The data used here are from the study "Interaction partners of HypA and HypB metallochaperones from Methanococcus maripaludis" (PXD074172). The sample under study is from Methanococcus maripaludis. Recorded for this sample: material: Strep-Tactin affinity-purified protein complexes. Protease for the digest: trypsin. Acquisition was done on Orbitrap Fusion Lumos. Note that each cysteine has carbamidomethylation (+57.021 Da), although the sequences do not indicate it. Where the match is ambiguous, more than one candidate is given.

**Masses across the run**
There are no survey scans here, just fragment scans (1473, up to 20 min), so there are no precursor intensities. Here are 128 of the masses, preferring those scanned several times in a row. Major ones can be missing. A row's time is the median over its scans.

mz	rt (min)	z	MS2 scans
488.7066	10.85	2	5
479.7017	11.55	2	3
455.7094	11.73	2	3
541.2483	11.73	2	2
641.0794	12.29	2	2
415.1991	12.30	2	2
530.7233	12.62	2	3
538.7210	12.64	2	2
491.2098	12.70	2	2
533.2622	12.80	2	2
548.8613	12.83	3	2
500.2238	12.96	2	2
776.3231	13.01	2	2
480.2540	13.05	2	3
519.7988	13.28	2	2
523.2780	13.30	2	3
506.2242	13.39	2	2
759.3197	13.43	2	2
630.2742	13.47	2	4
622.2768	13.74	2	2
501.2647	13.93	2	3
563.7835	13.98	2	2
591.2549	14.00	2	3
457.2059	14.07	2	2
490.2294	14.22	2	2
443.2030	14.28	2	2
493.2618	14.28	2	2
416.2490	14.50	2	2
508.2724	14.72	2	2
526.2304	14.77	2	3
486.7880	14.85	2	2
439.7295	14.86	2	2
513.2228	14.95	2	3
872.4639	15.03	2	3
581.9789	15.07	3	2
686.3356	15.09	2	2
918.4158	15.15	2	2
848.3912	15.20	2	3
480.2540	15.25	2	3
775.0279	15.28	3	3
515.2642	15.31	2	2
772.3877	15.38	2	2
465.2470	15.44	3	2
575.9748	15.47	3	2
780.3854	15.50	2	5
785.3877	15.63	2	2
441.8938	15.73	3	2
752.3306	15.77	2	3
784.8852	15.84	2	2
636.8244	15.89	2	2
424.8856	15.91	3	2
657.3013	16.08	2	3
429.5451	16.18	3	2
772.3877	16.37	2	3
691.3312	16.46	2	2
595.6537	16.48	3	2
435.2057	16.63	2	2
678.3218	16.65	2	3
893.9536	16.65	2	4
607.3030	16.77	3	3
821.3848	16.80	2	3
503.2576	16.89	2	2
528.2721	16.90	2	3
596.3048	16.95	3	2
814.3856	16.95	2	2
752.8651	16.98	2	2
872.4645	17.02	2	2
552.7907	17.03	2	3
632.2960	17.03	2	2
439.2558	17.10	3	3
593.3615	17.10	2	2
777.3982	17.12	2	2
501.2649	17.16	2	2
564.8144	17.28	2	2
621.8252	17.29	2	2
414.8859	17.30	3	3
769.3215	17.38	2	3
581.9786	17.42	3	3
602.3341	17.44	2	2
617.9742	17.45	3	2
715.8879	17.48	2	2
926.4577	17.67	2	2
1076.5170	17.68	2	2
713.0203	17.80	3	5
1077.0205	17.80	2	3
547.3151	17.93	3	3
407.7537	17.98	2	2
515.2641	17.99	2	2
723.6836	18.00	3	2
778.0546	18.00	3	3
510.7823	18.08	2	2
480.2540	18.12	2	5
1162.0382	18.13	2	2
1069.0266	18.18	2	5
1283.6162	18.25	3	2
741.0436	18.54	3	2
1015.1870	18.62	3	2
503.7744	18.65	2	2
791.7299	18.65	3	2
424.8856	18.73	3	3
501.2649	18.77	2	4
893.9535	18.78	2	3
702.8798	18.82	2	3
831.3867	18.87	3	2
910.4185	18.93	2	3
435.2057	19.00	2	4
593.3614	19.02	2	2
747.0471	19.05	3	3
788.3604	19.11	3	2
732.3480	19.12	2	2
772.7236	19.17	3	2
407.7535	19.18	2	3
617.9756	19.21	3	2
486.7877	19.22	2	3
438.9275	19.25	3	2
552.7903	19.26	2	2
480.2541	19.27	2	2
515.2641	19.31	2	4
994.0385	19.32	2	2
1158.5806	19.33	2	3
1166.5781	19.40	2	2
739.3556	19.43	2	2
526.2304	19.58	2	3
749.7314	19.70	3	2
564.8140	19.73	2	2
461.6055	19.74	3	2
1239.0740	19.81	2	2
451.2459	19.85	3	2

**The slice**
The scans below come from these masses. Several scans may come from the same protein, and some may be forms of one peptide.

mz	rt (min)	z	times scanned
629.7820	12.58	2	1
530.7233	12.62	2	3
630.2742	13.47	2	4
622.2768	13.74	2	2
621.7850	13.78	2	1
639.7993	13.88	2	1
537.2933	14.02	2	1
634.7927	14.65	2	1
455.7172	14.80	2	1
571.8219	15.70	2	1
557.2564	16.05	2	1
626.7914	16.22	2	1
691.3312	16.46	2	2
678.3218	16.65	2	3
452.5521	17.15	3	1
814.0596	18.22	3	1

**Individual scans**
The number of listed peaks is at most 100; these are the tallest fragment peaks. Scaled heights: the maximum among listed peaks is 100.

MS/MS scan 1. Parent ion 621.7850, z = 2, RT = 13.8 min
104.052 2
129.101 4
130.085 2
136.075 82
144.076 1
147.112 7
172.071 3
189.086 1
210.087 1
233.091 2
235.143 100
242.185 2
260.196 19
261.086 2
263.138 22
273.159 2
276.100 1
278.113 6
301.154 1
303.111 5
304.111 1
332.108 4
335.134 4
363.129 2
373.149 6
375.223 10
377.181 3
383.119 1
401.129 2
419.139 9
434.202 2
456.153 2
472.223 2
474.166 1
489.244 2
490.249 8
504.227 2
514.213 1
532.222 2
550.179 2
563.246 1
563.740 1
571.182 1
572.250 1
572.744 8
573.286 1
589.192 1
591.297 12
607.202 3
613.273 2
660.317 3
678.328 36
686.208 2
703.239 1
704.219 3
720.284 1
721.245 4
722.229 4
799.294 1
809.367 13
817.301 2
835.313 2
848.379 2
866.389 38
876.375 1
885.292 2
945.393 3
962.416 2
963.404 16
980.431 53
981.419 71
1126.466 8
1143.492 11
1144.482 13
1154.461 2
Fragment assignments:
147.112,y1
260.196,y2
375.223,y3
490.249,y4
591.297,y5
678.328,y6
809.367,y7
866.389,y8
980.431,y9
1143.492,y10
572.250,y10++
263.138,b2
377.181,b3
434.202,b4
129.101,y1-H2O
130.085,y1-NH3
242.185,y2-H2O
573.286,y5-H2O
660.317,y6-H2O
848.379,y8-H2O
962.416,y9-H2O
963.404,y9-NH3
1126.466,y10-NH3
563.246,y10-H2O++
563.740,y10-NH3++
235.143,a2
613.273,parent-NH3++
144.076,internal NG-CO
172.071,internal NG
189.086,internal ST
276.100,internal GMS
278.113,internal YN
303.111,internal NGM
304.111,internal STD
332.108,internal TDD
335.134,internal YNG
419.139,internal STDD
104.052,M immonium
136.075,Y immonium
Peptide: VYNGMSTDDLK [0.99]
Source protein: Ribonucleoside-triphosphate reductase (HNP97_001646, A0A7J9S1K7)

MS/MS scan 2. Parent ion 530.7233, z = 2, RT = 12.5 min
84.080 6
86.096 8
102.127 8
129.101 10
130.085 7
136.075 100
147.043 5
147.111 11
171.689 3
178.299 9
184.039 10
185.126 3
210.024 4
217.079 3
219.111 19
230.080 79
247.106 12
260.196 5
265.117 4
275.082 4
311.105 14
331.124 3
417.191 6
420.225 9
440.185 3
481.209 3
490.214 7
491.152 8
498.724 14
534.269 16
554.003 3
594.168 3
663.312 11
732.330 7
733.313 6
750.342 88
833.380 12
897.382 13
Fragment assignments:
147.111,y1
260.196,y2
420.225,y3
534.269,y4
663.312,y5
750.342,y6
897.382,y7
311.105,b2
129.101,y1-H2O
130.085,y1-NH3
732.330,y6-H2O
733.313,y6-NH3
833.380,y7-CH4SO
440.185,y7-H2O++
247.106,b2-CH4SO
498.724,parent-CH4SO++
217.079,internal SE
275.082,internal NC
331.124,internal SEN
491.152,internal SENC
84.080,K-NH3 immonium
86.096,L/I immonium
136.075,Y immonium
Peptide: YM(+15.99)SENCLK [0.99]
Source protein: Ribonucleoside-triphosphate reductase (HNP97_001646, A0A7J9S1K7)

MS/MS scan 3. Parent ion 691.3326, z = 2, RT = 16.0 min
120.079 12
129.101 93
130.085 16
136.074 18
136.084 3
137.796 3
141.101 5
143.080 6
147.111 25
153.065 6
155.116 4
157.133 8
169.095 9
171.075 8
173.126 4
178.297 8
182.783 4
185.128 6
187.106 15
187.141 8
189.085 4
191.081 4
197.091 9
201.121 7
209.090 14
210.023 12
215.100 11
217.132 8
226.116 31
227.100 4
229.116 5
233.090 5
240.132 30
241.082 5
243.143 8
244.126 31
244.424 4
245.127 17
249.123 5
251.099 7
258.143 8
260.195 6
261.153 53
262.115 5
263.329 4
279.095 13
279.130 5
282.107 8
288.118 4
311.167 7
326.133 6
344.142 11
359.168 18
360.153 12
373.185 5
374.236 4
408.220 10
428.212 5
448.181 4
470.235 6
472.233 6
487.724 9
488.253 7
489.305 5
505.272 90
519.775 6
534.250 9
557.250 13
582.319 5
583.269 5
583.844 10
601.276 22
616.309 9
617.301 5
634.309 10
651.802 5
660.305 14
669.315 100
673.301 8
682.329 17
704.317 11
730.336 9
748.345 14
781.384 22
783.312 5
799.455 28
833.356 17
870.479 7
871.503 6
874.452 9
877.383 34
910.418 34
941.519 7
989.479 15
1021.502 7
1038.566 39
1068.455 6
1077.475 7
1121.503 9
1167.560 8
Fragment assignments:
147.111,y1
261.153,y2
408.220,y3
505.272,y4
634.309,y5
781.384,y6
910.418,y7
1167.560,y9
215.100,b2
344.142,b3
472.233,b4
601.276,b5
748.345,b6
877.383,b7
487.724,b8++
1121.503,b9
129.101,y1-H2O
130.085,y1-NH3
243.143,y2-H2O
244.126,y2-NH3
616.309,y5-H2O
1021.502,y8-NH3
197.091,b2-H2O
326.133,b3-H2O
583.269,b5-H2O
730.336,b6-H2O
187.106,a2
682.329,parent-H2O++
359.168,internal PFN
534.250,internal EKEF
120.079,F immonium
Peptide: (+26.02)-TSEKEFEPFNK [0.90]
Source protein: Ribonucleoside-triphosphate reductase (HNP97_001646, A0A7J9S1K7)

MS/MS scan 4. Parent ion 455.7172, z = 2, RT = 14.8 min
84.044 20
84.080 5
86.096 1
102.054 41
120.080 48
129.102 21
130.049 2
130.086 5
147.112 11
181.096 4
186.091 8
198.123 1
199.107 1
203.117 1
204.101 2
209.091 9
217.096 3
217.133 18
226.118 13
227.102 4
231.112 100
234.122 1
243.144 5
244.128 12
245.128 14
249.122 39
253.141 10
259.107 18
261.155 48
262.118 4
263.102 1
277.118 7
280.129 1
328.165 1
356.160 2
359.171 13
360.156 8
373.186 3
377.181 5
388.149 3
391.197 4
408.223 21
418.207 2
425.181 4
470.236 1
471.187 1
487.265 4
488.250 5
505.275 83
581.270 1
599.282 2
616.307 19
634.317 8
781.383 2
Relative to scan 3, this peptide measures about 471.23 Da lighter. Shared peaks include scan 3's y1, y2, y3, y4, y5 and y6. Shifted by that mass: scan 3's b6 to 277.118 (b2 here).
Fragment assignments:
147.112,y1
261.155,y2
408.223,y3
505.275,y4
253.141,y4++
634.317,y5
781.383,y6
391.197,y6++
277.118,b2
129.102,y1-H2O
130.086,y1-NH3
243.144,y2-H2O
244.128,y2-NH3
487.265,y4-H2O
488.250,y4-NH3
616.307,y5-H2O
259.107,b2-H2O
388.149,b3-H2O
102.054,a1
249.122,a2
199.107,internal EP-CO
209.091,internal EP-H2O
217.133,internal PF-CO
227.102,internal EP
234.122,internal FN-CO
245.128,internal PF
262.118,internal FN
359.171,internal PFN
84.044,E-H2O immonium
84.080,K-NH3 immonium
120.080,F immonium
Peptide: EFEPFNK [0.99]
Source protein: Ribonucleoside-triphosphate reductase (HNP97_001646, A0A7J9S1K7)

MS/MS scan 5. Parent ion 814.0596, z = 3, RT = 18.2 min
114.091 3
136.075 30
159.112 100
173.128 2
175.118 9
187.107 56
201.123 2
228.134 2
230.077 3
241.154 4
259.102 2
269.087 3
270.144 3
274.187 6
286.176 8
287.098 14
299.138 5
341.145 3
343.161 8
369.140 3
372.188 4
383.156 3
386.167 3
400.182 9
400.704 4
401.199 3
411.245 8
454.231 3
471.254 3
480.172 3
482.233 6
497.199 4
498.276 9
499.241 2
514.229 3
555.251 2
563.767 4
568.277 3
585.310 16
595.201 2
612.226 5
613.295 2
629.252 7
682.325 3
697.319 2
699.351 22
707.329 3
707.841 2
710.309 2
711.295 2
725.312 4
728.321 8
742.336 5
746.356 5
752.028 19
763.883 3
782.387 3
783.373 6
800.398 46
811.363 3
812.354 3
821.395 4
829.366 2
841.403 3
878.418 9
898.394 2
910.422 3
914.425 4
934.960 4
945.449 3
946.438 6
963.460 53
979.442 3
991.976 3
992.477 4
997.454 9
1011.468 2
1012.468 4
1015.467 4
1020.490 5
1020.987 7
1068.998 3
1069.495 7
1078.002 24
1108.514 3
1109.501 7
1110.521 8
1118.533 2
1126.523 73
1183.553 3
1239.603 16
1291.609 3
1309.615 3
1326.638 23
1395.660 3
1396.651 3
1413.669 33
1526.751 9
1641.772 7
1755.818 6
Fragment assignments: no assignments
Peptide: not identified

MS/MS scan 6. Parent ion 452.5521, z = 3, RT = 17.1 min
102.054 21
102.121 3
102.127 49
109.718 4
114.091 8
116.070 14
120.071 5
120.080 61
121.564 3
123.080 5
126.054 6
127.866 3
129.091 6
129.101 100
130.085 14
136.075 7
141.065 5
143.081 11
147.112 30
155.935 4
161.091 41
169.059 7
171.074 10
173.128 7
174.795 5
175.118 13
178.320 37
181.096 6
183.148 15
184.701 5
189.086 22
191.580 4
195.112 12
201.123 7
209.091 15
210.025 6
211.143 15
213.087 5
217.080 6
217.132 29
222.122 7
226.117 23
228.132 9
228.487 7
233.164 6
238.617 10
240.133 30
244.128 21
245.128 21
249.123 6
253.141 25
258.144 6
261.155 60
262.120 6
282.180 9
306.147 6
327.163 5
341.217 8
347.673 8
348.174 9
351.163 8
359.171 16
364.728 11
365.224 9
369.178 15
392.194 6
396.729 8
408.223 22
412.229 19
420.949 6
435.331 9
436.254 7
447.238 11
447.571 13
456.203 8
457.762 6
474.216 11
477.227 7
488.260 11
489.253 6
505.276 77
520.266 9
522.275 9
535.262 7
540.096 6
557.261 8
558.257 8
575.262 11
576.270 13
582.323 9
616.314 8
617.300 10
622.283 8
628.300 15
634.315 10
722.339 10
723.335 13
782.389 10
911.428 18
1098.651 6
Against scan 3, the neutral mass is about 26.02 Da lighter. The peaks in common include that scan's y1, y2, y3, y4 and y5. Moved by the same mass: that scan's b2 to 189.086, b5 to 575.262, b6 to 722.339.
Fragment assignments:
147.112,y1
261.155,y2
408.223,y3
505.276,y4
253.141,y4++
634.315,y5
189.086,b2
575.262,b5
722.339,b6
129.101,y1-H2O
130.085,y1-NH3
244.128,y2-NH3
616.314,y5-H2O
171.074,b2-H2O
557.261,b5-H2O
161.091,a2
359.171,internal PFN
474.216,internal SEKE
102.054,E immonium
120.080,F immonium
Peptide: TSEKEFEPFNK [0.99]
Source protein: Ribonucleoside-triphosphate reductase (HNP97_001646, A0A7J9S1K7)

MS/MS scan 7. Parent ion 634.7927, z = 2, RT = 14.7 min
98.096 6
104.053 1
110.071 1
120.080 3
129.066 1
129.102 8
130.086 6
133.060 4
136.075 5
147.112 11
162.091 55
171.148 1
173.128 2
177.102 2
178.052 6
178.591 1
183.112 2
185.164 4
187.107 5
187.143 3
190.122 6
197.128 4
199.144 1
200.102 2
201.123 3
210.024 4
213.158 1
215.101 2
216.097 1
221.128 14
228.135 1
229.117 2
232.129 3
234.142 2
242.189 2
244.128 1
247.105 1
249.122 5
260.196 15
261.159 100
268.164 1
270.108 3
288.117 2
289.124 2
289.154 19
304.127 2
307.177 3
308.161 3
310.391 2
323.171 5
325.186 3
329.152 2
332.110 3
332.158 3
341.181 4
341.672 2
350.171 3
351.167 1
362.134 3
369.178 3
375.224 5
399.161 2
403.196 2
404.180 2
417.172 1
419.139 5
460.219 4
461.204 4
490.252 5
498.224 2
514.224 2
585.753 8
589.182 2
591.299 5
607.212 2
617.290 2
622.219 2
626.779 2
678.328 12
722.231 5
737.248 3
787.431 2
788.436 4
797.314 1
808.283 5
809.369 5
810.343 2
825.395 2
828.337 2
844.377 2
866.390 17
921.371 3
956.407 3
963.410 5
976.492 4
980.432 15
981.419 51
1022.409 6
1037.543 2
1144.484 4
Against scan 1, the neutral mass is about 26.02 Da heavier. The peaks in common include that scan's y2, y3, y4, y5, y6, y7, y8 and y9. Moved by the same mass: scan 1's b2 to 289.154, b3 to 403.196, b4 to 460.219.
Fragment assignments:
147.112,y1
260.196,y2
375.224,y3
490.252,y4
591.299,y5
678.328,y6
809.369,y7
866.390,y8
980.432,y9
289.154,b2
403.196,b3
460.219,b4
129.102,y1-H2O
130.086,y1-NH3
963.410,y9-NH3
98.096,a1
261.159,a2
201.123,internal DL-CO
229.117,internal DL
332.110,internal TDD
419.139,internal STDD
104.053,M immonium
136.075,Y immonium
Peptide: (+26.02)-VYNGMSTDDLK [0.85]
Source protein: Ribonucleoside-triphosphate reductase (HNP97_001646, A0A7J9S1K7)

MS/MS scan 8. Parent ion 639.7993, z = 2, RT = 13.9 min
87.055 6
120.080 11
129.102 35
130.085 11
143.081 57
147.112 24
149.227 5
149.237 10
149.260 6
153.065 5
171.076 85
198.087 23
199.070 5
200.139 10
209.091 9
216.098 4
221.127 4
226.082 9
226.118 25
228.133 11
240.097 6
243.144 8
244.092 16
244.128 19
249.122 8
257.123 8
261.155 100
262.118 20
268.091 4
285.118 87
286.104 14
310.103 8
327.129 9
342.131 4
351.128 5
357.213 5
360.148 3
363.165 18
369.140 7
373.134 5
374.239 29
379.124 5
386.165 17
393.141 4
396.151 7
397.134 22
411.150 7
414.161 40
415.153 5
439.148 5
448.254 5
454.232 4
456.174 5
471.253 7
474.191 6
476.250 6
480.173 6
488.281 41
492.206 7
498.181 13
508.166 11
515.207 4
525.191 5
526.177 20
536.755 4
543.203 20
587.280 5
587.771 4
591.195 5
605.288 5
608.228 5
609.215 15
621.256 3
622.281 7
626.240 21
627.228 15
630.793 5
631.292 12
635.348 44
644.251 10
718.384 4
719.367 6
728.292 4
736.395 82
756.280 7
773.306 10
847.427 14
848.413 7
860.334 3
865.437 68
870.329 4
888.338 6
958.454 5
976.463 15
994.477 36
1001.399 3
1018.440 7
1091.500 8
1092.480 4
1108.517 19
Fragment assignments:
147.112,y1
261.155,y2
374.239,y3
488.281,y4
635.348,y5
736.395,y6
865.437,y7
994.477,y8
1108.517,y9
171.076,b2
285.118,b3
414.161,b4
543.203,b5
644.251,b6
1018.440,b9
129.102,y1-H2O
130.085,y1-NH3
243.144,y2-H2O
244.128,y2-NH3
357.213,y3-NH3
471.253,y4-NH3
718.384,y6-H2O
719.367,y6-NH3
847.427,y7-H2O
848.413,y7-NH3
976.463,y8-H2O
1091.500,y9-NH3
153.065,b2-H2O
268.091,b3-NH3
396.151,b4-H2O
397.134,b4-NH3
525.191,b5-H2O
526.177,b5-NH3
626.240,b6-H2O
627.228,b6-NH3
773.306,b7-H2O
888.338,b8-NH3
143.081,a2
257.123,a3
386.165,a4
515.207,a5
630.793,parent-H2O++
631.292,parent-NH3++
200.139,internal NI-CO
216.098,internal NE-CO
221.127,internal TF-CO
226.082,internal NE-H2O
228.133,internal NI
244.092,internal NE
249.122,internal TF
262.118,internal FN
363.165,internal TFN
373.134,internal NEE
476.250,internal TFNI
492.206,internal ETFN
87.055,N immonium
120.080,F immonium
Peptide: (+26.02)-SGNEETFNINK [0.85]
Source protein: Ribonucleoside-triphosphate reductase (HNP97_001646, A0A7J9S1K7)

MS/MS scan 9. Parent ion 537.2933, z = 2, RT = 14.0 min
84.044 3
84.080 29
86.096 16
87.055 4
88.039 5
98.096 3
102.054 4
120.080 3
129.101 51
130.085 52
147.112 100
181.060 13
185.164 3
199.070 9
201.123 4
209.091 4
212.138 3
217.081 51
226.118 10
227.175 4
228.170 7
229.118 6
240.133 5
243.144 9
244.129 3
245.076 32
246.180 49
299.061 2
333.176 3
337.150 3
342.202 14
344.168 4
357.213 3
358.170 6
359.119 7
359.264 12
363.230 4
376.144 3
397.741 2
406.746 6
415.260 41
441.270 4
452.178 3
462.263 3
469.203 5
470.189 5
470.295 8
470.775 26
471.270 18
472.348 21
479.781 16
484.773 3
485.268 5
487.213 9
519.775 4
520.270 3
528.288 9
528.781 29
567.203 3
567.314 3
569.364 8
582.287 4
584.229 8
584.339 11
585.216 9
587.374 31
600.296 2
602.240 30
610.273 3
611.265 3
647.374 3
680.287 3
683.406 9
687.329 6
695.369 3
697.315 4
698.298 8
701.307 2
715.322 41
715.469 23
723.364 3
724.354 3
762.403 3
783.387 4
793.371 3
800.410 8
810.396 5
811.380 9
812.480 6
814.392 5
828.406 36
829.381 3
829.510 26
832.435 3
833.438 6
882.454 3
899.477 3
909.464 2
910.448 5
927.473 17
Fragment assignments:
147.112,y1
246.180,y2
359.264,y3
472.348,y4
587.374,y5
715.469,y6
829.510,y7
415.260,y7++
479.781,y8++
245.076,b2
359.119,b3
487.213,b4
602.240,b5
715.322,b6
828.406,b7
927.473,b8
129.101,y1-H2O
130.085,y1-NH3
228.170,y2-H2O
569.364,y5-H2O
812.480,y7-NH3
406.746,y7-NH3++
470.775,y8-H2O++
471.270,y8-NH3++
469.203,b4-H2O
470.189,b4-NH3
584.229,b5-H2O
585.216,b5-NH3
697.315,b6-H2O
698.298,b6-NH3
810.396,b7-H2O
811.380,b7-NH3
909.464,b8-H2O
910.448,b8-NH3
88.039,a1
217.081,a2
687.329,a6
800.410,a7
899.477,a8
528.288,parent-H2O++
528.781,parent-NH3++
201.123,internal DL-CO
227.175,internal LL
229.118,internal DL
243.144,internal NK
244.129,internal KD
342.202,internal DLL
357.213,internal KDL
358.170,internal NKD
441.270,internal DLLV
470.295,internal KDLL
84.044,E-H2O immonium
84.080,K-NH3 immonium
86.096,L/I immonium
87.055,N immonium
102.054,E immonium
Peptide: DENKDLLVK [0.99]
Source protein: a variant or close relative of Ribonucleoside-triphosphate reductase (HNP97_001646, A0A7J9S1K7)

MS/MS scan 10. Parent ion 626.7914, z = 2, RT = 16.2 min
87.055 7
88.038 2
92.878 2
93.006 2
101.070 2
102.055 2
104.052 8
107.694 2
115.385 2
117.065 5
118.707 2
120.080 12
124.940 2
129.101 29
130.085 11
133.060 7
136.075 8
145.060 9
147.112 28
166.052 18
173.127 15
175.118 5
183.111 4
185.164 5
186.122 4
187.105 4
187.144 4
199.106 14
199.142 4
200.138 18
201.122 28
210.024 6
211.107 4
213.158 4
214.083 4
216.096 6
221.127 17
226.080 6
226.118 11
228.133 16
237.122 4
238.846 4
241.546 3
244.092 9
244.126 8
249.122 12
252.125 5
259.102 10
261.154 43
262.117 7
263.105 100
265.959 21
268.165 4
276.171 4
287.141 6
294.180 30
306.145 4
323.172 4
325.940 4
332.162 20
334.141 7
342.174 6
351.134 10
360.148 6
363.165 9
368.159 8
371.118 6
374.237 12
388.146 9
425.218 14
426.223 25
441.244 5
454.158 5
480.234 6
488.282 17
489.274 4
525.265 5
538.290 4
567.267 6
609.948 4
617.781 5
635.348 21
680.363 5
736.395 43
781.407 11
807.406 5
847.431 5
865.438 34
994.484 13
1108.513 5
Against scan 8, this peptide measures about 26.02 Da lighter. The peaks in common include that scan's y2, y3, y4, y5, y6, y7, y8 and y9. Shifted by that mass: scan 8's b2 to 145.060, b3 to 259.102, b4 to 388.146.
Fragment assignments:
147.112,y1
261.154,y2
374.237,y3
488.282,y4
635.348,y5
736.395,y6
865.438,y7
994.484,y8
1108.513,y9
145.060,b2
259.102,b3
388.146,b4
129.101,y1-H2O
130.085,y1-NH3
244.126,y2-NH3
847.431,y7-H2O
371.118,b4-NH3
117.065,a2
360.148,a4
617.781,parent-H2O++
342.174,internal NIN
363.165,internal TFN
87.055,N immonium
102.055,E immonium
120.080,F immonium
Peptide: SGNEETFNINK [0.99]
Source protein: Ribonucleoside-triphosphate reductase (HNP97_001646, A0A7J9S1K7)

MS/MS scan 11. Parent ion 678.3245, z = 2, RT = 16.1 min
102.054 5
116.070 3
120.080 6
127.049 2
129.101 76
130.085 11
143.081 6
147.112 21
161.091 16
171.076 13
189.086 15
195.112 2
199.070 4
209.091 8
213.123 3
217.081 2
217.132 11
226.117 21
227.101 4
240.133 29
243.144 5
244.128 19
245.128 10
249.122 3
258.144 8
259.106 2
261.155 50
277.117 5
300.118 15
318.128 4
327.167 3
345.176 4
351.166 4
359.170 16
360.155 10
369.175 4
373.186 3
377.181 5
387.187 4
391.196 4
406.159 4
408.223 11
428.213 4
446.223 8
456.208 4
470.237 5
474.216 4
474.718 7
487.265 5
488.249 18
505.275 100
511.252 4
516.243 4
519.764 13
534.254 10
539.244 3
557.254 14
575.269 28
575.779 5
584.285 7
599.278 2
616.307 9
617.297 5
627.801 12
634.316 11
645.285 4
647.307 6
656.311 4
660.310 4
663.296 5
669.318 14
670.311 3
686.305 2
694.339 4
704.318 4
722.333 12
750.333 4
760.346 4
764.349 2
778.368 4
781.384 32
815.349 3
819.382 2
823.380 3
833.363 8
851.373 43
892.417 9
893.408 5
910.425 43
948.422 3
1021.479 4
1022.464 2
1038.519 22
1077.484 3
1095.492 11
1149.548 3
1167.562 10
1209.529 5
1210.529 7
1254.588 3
Same neutral mass as scan 6, in a different charge state. Shared peaks include scan 6's b2, b5, b6, y1, y2, y3, y4 and y5.
Fragment assignments:
147.112,y1
261.155,y2
408.223,y3
505.275,y4
634.316,y5
781.384,y6
391.196,y6++
910.425,y7
1038.519,y8
519.764,y8++
1167.562,y9
584.285,y9++
1254.588,y10
627.801,y10++
189.086,b2
318.128,b3
446.223,b4
575.269,b5
722.333,b6
851.373,b7
948.422,b8
474.718,b8++
1095.492,b9
1209.529,b10
129.101,y1-H2O
130.085,y1-NH3
243.144,y2-H2O
244.128,y2-NH3
487.265,y4-H2O
488.249,y4-NH3
616.307,y5-H2O
892.417,y7-H2O
511.252,y8-NH3++
1149.548,y9-H2O
171.076,b2-H2O
300.118,b3-H2O
428.213,b4-H2O
557.254,b5-H2O
704.318,b6-H2O
833.363,b7-H2O
1077.484,b9-H2O
539.244,b9-H2O++
161.091,a2
694.339,a6
823.380,a7
669.318,parent-H2O++
199.070,internal SE-H2O
209.091,internal EP-H2O
217.081,internal SE
217.132,internal PF-CO
227.101,internal EP
240.133,internal EK-H2O
245.128,internal PF
249.122,internal EF-CO
258.144,internal EK
259.106,internal EF-H2O
277.117,internal EF
327.167,internal SEK-H2O
345.176,internal SEK
359.170,internal PFN
369.175,internal EKE-H2O
387.187,internal EKE
406.159,internal EFE
474.216,internal SEKE
534.254,internal EKEF
102.054,E immonium
120.080,F immonium
1210.529,b10 13C
Peptide: TSEKEFEPFNK [0.99]
Source protein: Ribonucleoside-triphosphate reductase (HNP97_001646, A0A7J9S1K7)

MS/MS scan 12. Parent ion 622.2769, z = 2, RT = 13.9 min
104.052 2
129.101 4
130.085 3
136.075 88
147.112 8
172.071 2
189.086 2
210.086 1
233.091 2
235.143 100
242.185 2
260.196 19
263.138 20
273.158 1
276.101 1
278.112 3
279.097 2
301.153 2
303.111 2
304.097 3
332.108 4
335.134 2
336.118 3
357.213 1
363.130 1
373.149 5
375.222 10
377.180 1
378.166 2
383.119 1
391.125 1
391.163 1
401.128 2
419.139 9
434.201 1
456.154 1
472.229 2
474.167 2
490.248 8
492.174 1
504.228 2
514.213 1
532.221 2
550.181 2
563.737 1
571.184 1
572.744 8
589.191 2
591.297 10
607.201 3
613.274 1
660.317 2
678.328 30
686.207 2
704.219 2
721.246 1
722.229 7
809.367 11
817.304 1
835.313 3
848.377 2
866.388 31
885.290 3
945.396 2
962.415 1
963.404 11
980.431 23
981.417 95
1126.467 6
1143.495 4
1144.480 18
Against scan 1, the neutral mass is about 0.98 Da heavier. Recurring here: scan 1's y1, y2, y3, y4, y5, y6, y7 and y8. Moved by the same mass, divided by the ion's charge: scan 1's b3 to 378.166, y9 to 981.417, y10 to 1144.480, y10++ to 572.744.
Fragment assignments:
147.112,y1
260.196,y2
375.222,y3
490.248,y4
591.297,y5
678.328,y6
809.367,y7
866.388,y8
981.417,y9
1144.480,y10
572.744,y10++
263.138,b2
378.166,b3
129.101,y1-H2O
130.085,y1-NH3
242.185,y2-H2O
357.213,y3-H2O
660.317,y6-H2O
848.377,y8-H2O
963.404,y9-H2O
1126.467,y10-H2O
563.737,y10-H2O++
235.143,a2
613.274,parent-H2O++
189.086,internal ST
276.101,internal GMS
279.097,internal YN(+0.98)
304.097,internal N(+0.98)GM
332.108,internal TDD
336.118,internal YN(+0.98)G
391.125,internal N(+0.98)GMS
419.139,internal STDD
104.052,M immonium
136.075,Y immonium
Peptide: VYN(+0.98)GMSTDDLK [0.99]
Source protein: Ribonucleoside-triphosphate reductase (HNP97_001646, A0A7J9S1K7)

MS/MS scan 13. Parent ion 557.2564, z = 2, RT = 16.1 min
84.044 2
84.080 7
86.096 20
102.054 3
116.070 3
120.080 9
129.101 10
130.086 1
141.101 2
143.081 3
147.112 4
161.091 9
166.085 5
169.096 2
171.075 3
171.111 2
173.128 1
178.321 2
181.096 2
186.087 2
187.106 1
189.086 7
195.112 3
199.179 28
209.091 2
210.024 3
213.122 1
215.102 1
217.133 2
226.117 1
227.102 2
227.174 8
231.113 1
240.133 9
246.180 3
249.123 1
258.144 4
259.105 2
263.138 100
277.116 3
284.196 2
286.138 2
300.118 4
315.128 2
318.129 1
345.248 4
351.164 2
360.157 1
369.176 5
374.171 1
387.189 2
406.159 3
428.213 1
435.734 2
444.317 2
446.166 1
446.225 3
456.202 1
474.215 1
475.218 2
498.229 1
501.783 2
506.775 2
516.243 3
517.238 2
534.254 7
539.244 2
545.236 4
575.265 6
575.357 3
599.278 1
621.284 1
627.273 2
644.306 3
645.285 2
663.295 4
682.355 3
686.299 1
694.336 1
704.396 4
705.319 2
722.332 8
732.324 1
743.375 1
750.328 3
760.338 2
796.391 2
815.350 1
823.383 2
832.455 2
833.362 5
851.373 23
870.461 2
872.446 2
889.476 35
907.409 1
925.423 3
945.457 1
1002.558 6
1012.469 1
Against scan 11, the neutral mass is about 242.14 Da lighter. Shared peaks include scan 11's b2, b3, b4, b5, b6 and b7. Moved by the same mass: that scan's y3 to 166.085 (y1 here), y4 to 263.138 (y2 here), y6 to 539.244 (y4 here), y8 to 796.391 (y6 here), y9 to 925.423 (y7 here).
Fragment assignments:
166.085,y1
263.138,y2
539.244,y4
796.391,y6
925.423,y7
1012.469,y8
189.086,b2
318.129,b3
446.225,b4
575.265,b5
722.332,b6
851.373,b7
374.171,y3-H2O
907.409,y7-H2O
171.075,b2-H2O
300.118,b3-H2O
428.213,b4-H2O
215.102,b4-NH3++
833.362,b7-H2O
161.091,a2
694.336,a6
823.383,a7
209.091,internal EP-H2O
227.102,internal EP
240.133,internal EK-H2O
249.123,internal EF-CO
258.144,internal EK
259.105,internal EF-H2O
277.116,internal EF
406.159,internal EFE
474.215,internal SEKE
534.254,internal EKEF
84.044,E-H2O immonium
84.080,K-NH3 immonium
102.054,E immonium
120.080,F immonium
Peptide: TSEKEFEPF [0.99]
Source protein: Ribonucleoside-triphosphate reductase (HNP97_001646, A0A7J9S1K7)

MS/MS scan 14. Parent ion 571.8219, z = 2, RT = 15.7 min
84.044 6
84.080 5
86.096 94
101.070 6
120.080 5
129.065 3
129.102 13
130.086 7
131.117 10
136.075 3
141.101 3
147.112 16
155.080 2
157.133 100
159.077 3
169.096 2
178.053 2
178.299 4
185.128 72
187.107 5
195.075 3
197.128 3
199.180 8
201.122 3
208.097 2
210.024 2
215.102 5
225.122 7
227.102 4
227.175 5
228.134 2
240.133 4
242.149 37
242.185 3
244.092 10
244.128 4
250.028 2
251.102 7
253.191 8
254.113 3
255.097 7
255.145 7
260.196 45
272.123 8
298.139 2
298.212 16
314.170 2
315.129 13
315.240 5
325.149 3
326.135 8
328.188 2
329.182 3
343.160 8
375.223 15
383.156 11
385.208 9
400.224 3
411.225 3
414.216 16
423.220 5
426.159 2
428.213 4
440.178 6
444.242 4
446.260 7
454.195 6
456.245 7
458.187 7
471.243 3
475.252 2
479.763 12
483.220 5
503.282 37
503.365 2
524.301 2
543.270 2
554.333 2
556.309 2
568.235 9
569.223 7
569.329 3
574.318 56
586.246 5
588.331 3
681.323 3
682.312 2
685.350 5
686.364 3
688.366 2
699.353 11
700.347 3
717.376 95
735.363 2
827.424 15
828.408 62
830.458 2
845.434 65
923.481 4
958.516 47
Fragment assignments:
147.112,y1
260.196,y2
375.223,y3
446.260,y4
503.282,y5
574.318,y6
717.376,y7
845.434,y8
423.220,y8++
958.516,y9
479.763,y9++
185.128,b2
298.212,b3
569.329,b5
129.102,y1-H2O
130.086,y1-NH3
242.185,y2-H2O
556.309,y6-H2O
700.347,y7-NH3
827.424,y8-H2O
828.408,y8-NH3
414.216,y8-H2O++
157.133,a2
129.065,internal AG
187.107,internal E(+14.02)A-CO
199.180,internal LI-CO
215.102,internal E(+14.02)A
227.175,internal LI
242.149,internal IQ
244.092,internal GAD
244.128,internal QE(+14.02)-CO
254.113,internal QE(+14.02)-H2O
272.123,internal QE(+14.02)
315.129,internal AGAD
325.149,internal QE(+14.02)A-H2O
343.160,internal QE(+14.02)A
385.208,internal IQE(+14.02)
456.245,internal IQE(+14.02)A
84.044,Q-NH3 immonium
84.080,K-NH3 immonium
86.096,L/I immonium
101.070,Q immonium
Peptide: ALIQE(+14.02)AGADLK [0.90]
Source protein: Ribonucleoside-triphosphate reductase (HNP97_001646, A0A7J9S1K7)

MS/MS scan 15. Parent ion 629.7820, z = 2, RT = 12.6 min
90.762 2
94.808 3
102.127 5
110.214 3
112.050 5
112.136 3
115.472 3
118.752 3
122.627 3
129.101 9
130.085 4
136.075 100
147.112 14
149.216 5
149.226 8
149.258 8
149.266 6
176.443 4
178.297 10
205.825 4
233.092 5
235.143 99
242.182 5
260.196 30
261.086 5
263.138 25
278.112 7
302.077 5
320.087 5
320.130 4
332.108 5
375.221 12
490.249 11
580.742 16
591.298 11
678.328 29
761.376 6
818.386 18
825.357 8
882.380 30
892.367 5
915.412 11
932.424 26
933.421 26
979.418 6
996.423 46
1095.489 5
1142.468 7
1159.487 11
Against scan 1, this peptide measures about 15.99 Da heavier. Recurring here: that scan's b2, y1, y2, y3, y4, y5 and y6. Shifted by that mass: scan 1's y7 to 825.357, y8 to 882.380, y9 to 996.423, y10 to 1159.487.
Fragment assignments:
147.112,y1
260.196,y2
375.221,y3
490.249,y4
591.298,y5
678.328,y6
825.357,y7
882.380,y8
996.423,y9
1159.487,y10
263.138,b2
129.101,y1-H2O
130.085,y1-NH3
818.386,y8-CH4SO
932.424,y9-CH4SO
1095.489,y10-CH4SO
1142.468,y10-NH3
235.143,a2
278.112,internal YN
332.108,internal TDD
136.075,Y immonium
933.421,y9-CH4SO 13C
Peptide: VYNGM(+15.99)STDDLK [0.99]
Source protein: Ribonucleoside-triphosphate reductase (HNP97_001646, A0A7J9S1K7)

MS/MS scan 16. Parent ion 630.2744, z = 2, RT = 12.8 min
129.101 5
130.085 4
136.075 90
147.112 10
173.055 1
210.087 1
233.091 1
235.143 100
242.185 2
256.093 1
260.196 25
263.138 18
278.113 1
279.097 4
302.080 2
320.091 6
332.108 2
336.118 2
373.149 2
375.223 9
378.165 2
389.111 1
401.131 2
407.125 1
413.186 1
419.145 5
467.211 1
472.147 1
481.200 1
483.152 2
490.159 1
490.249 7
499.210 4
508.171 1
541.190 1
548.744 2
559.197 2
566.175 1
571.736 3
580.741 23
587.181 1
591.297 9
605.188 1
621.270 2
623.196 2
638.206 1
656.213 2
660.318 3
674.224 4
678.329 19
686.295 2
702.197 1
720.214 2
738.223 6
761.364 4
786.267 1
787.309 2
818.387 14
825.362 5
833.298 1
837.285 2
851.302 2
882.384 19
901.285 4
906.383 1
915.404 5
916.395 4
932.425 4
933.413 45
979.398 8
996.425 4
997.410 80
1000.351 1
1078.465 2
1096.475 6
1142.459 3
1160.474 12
Compared with scan 15, the neutral mass is about 0.98 Da heavier. Shared peaks include scan 15's y1, y2, y3, y4, y5, y6, y7 and y8. Moved by the same mass: scan 15's y9 to 997.410, y10 to 1160.474.
Fragment assignments:
147.112,y1
260.196,y2
375.223,y3
490.249,y4
591.297,y5
678.329,y6
825.362,y7
413.186,y7++
882.384,y8
997.410,y9
499.210,y9++
1160.474,y10
580.741,y10++
263.138,b2
378.165,b3
1000.351,b9
129.101,y1-H2O
130.085,y1-NH3
242.185,y2-H2O
660.318,y6-H2O
761.364,y7-CH4SO
818.387,y8-CH4SO
933.413,y9-CH4SO
979.398,y9-H2O
467.211,y9-CH4SO++
1096.475,y10-CH4SO
1142.459,y10-H2O
548.744,y10-CH4SO++
571.736,y10-H2O++
235.143,a2
621.270,parent-H2O++
173.055,internal N(+0.98)G
279.097,internal YN(+0.98)
320.091,internal N(+0.98)GM(+15.99)
332.108,internal TDD
336.118,internal YN(+0.98)G
407.125,internal N(+0.98)GM(+15.99)S
483.152,internal YN(+0.98)GM(+15.99)
136.075,Y immonium
Peptide: VYN(+0.98)GM(+15.99)STDDLK [0.99]
Source protein: Ribonucleoside-triphosphate reductase (HNP97_001646, A0A7J9S1K7)

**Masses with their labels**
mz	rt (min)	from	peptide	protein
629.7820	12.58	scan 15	VYNGM(+15.99)STDDLK	Ribonucleoside-triphosphate reductase (A0A7J9S1K7)
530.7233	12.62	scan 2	YM(+15.99)SENCLK	Ribonucleoside-triphosphate reductase (A0A7J9S1K7)
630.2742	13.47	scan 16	VYN(+0.98)GM(+15.99)STDDLK	Ribonucleoside-triphosphate reductase (A0A7J9S1K7)
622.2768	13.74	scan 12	VYN(+0.98)GMSTDDLK	Ribonucleoside-triphosphate reductase (A0A7J9S1K7)
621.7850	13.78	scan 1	VYNGMSTDDLK	Ribonucleoside-triphosphate reductase (A0A7J9S1K7)
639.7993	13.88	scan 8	(+26.02)-SGNEETFNINK	Ribonucleoside-triphosphate reductase (A0A7J9S1K7)
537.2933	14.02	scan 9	DENKDLLVK	a variant or close relative of Ribonucleoside-triphosphate reductase (A0A7J9S1K7)
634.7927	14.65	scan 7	(+26.02)-VYNGMSTDDLK	Ribonucleoside-triphosphate reductase (A0A7J9S1K7)
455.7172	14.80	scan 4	EFEPFNK	Ribonucleoside-triphosphate reductase (A0A7J9S1K7)
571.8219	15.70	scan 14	ALIQE(+14.02)AGADLK	Ribonucleoside-triphosphate reductase (A0A7J9S1K7)
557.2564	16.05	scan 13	TSEKEFEPF	Ribonucleoside-triphosphate reductase (A0A7J9S1K7)
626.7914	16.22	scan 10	SGNEETFNINK	Ribonucleoside-triphosphate reductase (A0A7J9S1K7)
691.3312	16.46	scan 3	(+26.02)-TSEKEFEPFNK	Ribonucleoside-triphosphate reductase (A0A7J9S1K7)
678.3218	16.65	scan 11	TSEKEFEPFNK	Ribonucleoside-triphosphate reductase (A0A7J9S1K7)
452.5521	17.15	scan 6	TSEKEFEPFNK	Ribonucleoside-triphosphate reductase (A0A7J9S1K7)
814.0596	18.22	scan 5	not assigned	-

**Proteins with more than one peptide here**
- Scans 1, 2, 3, 4, 6, 7, 8, 9, 10, 11, 12, 13, 14, 15 and 16: 8 peptides of Ribonucleoside-triphosphate reductase (HNP97_001646, A0A7J9S1K7) or of its close relatives.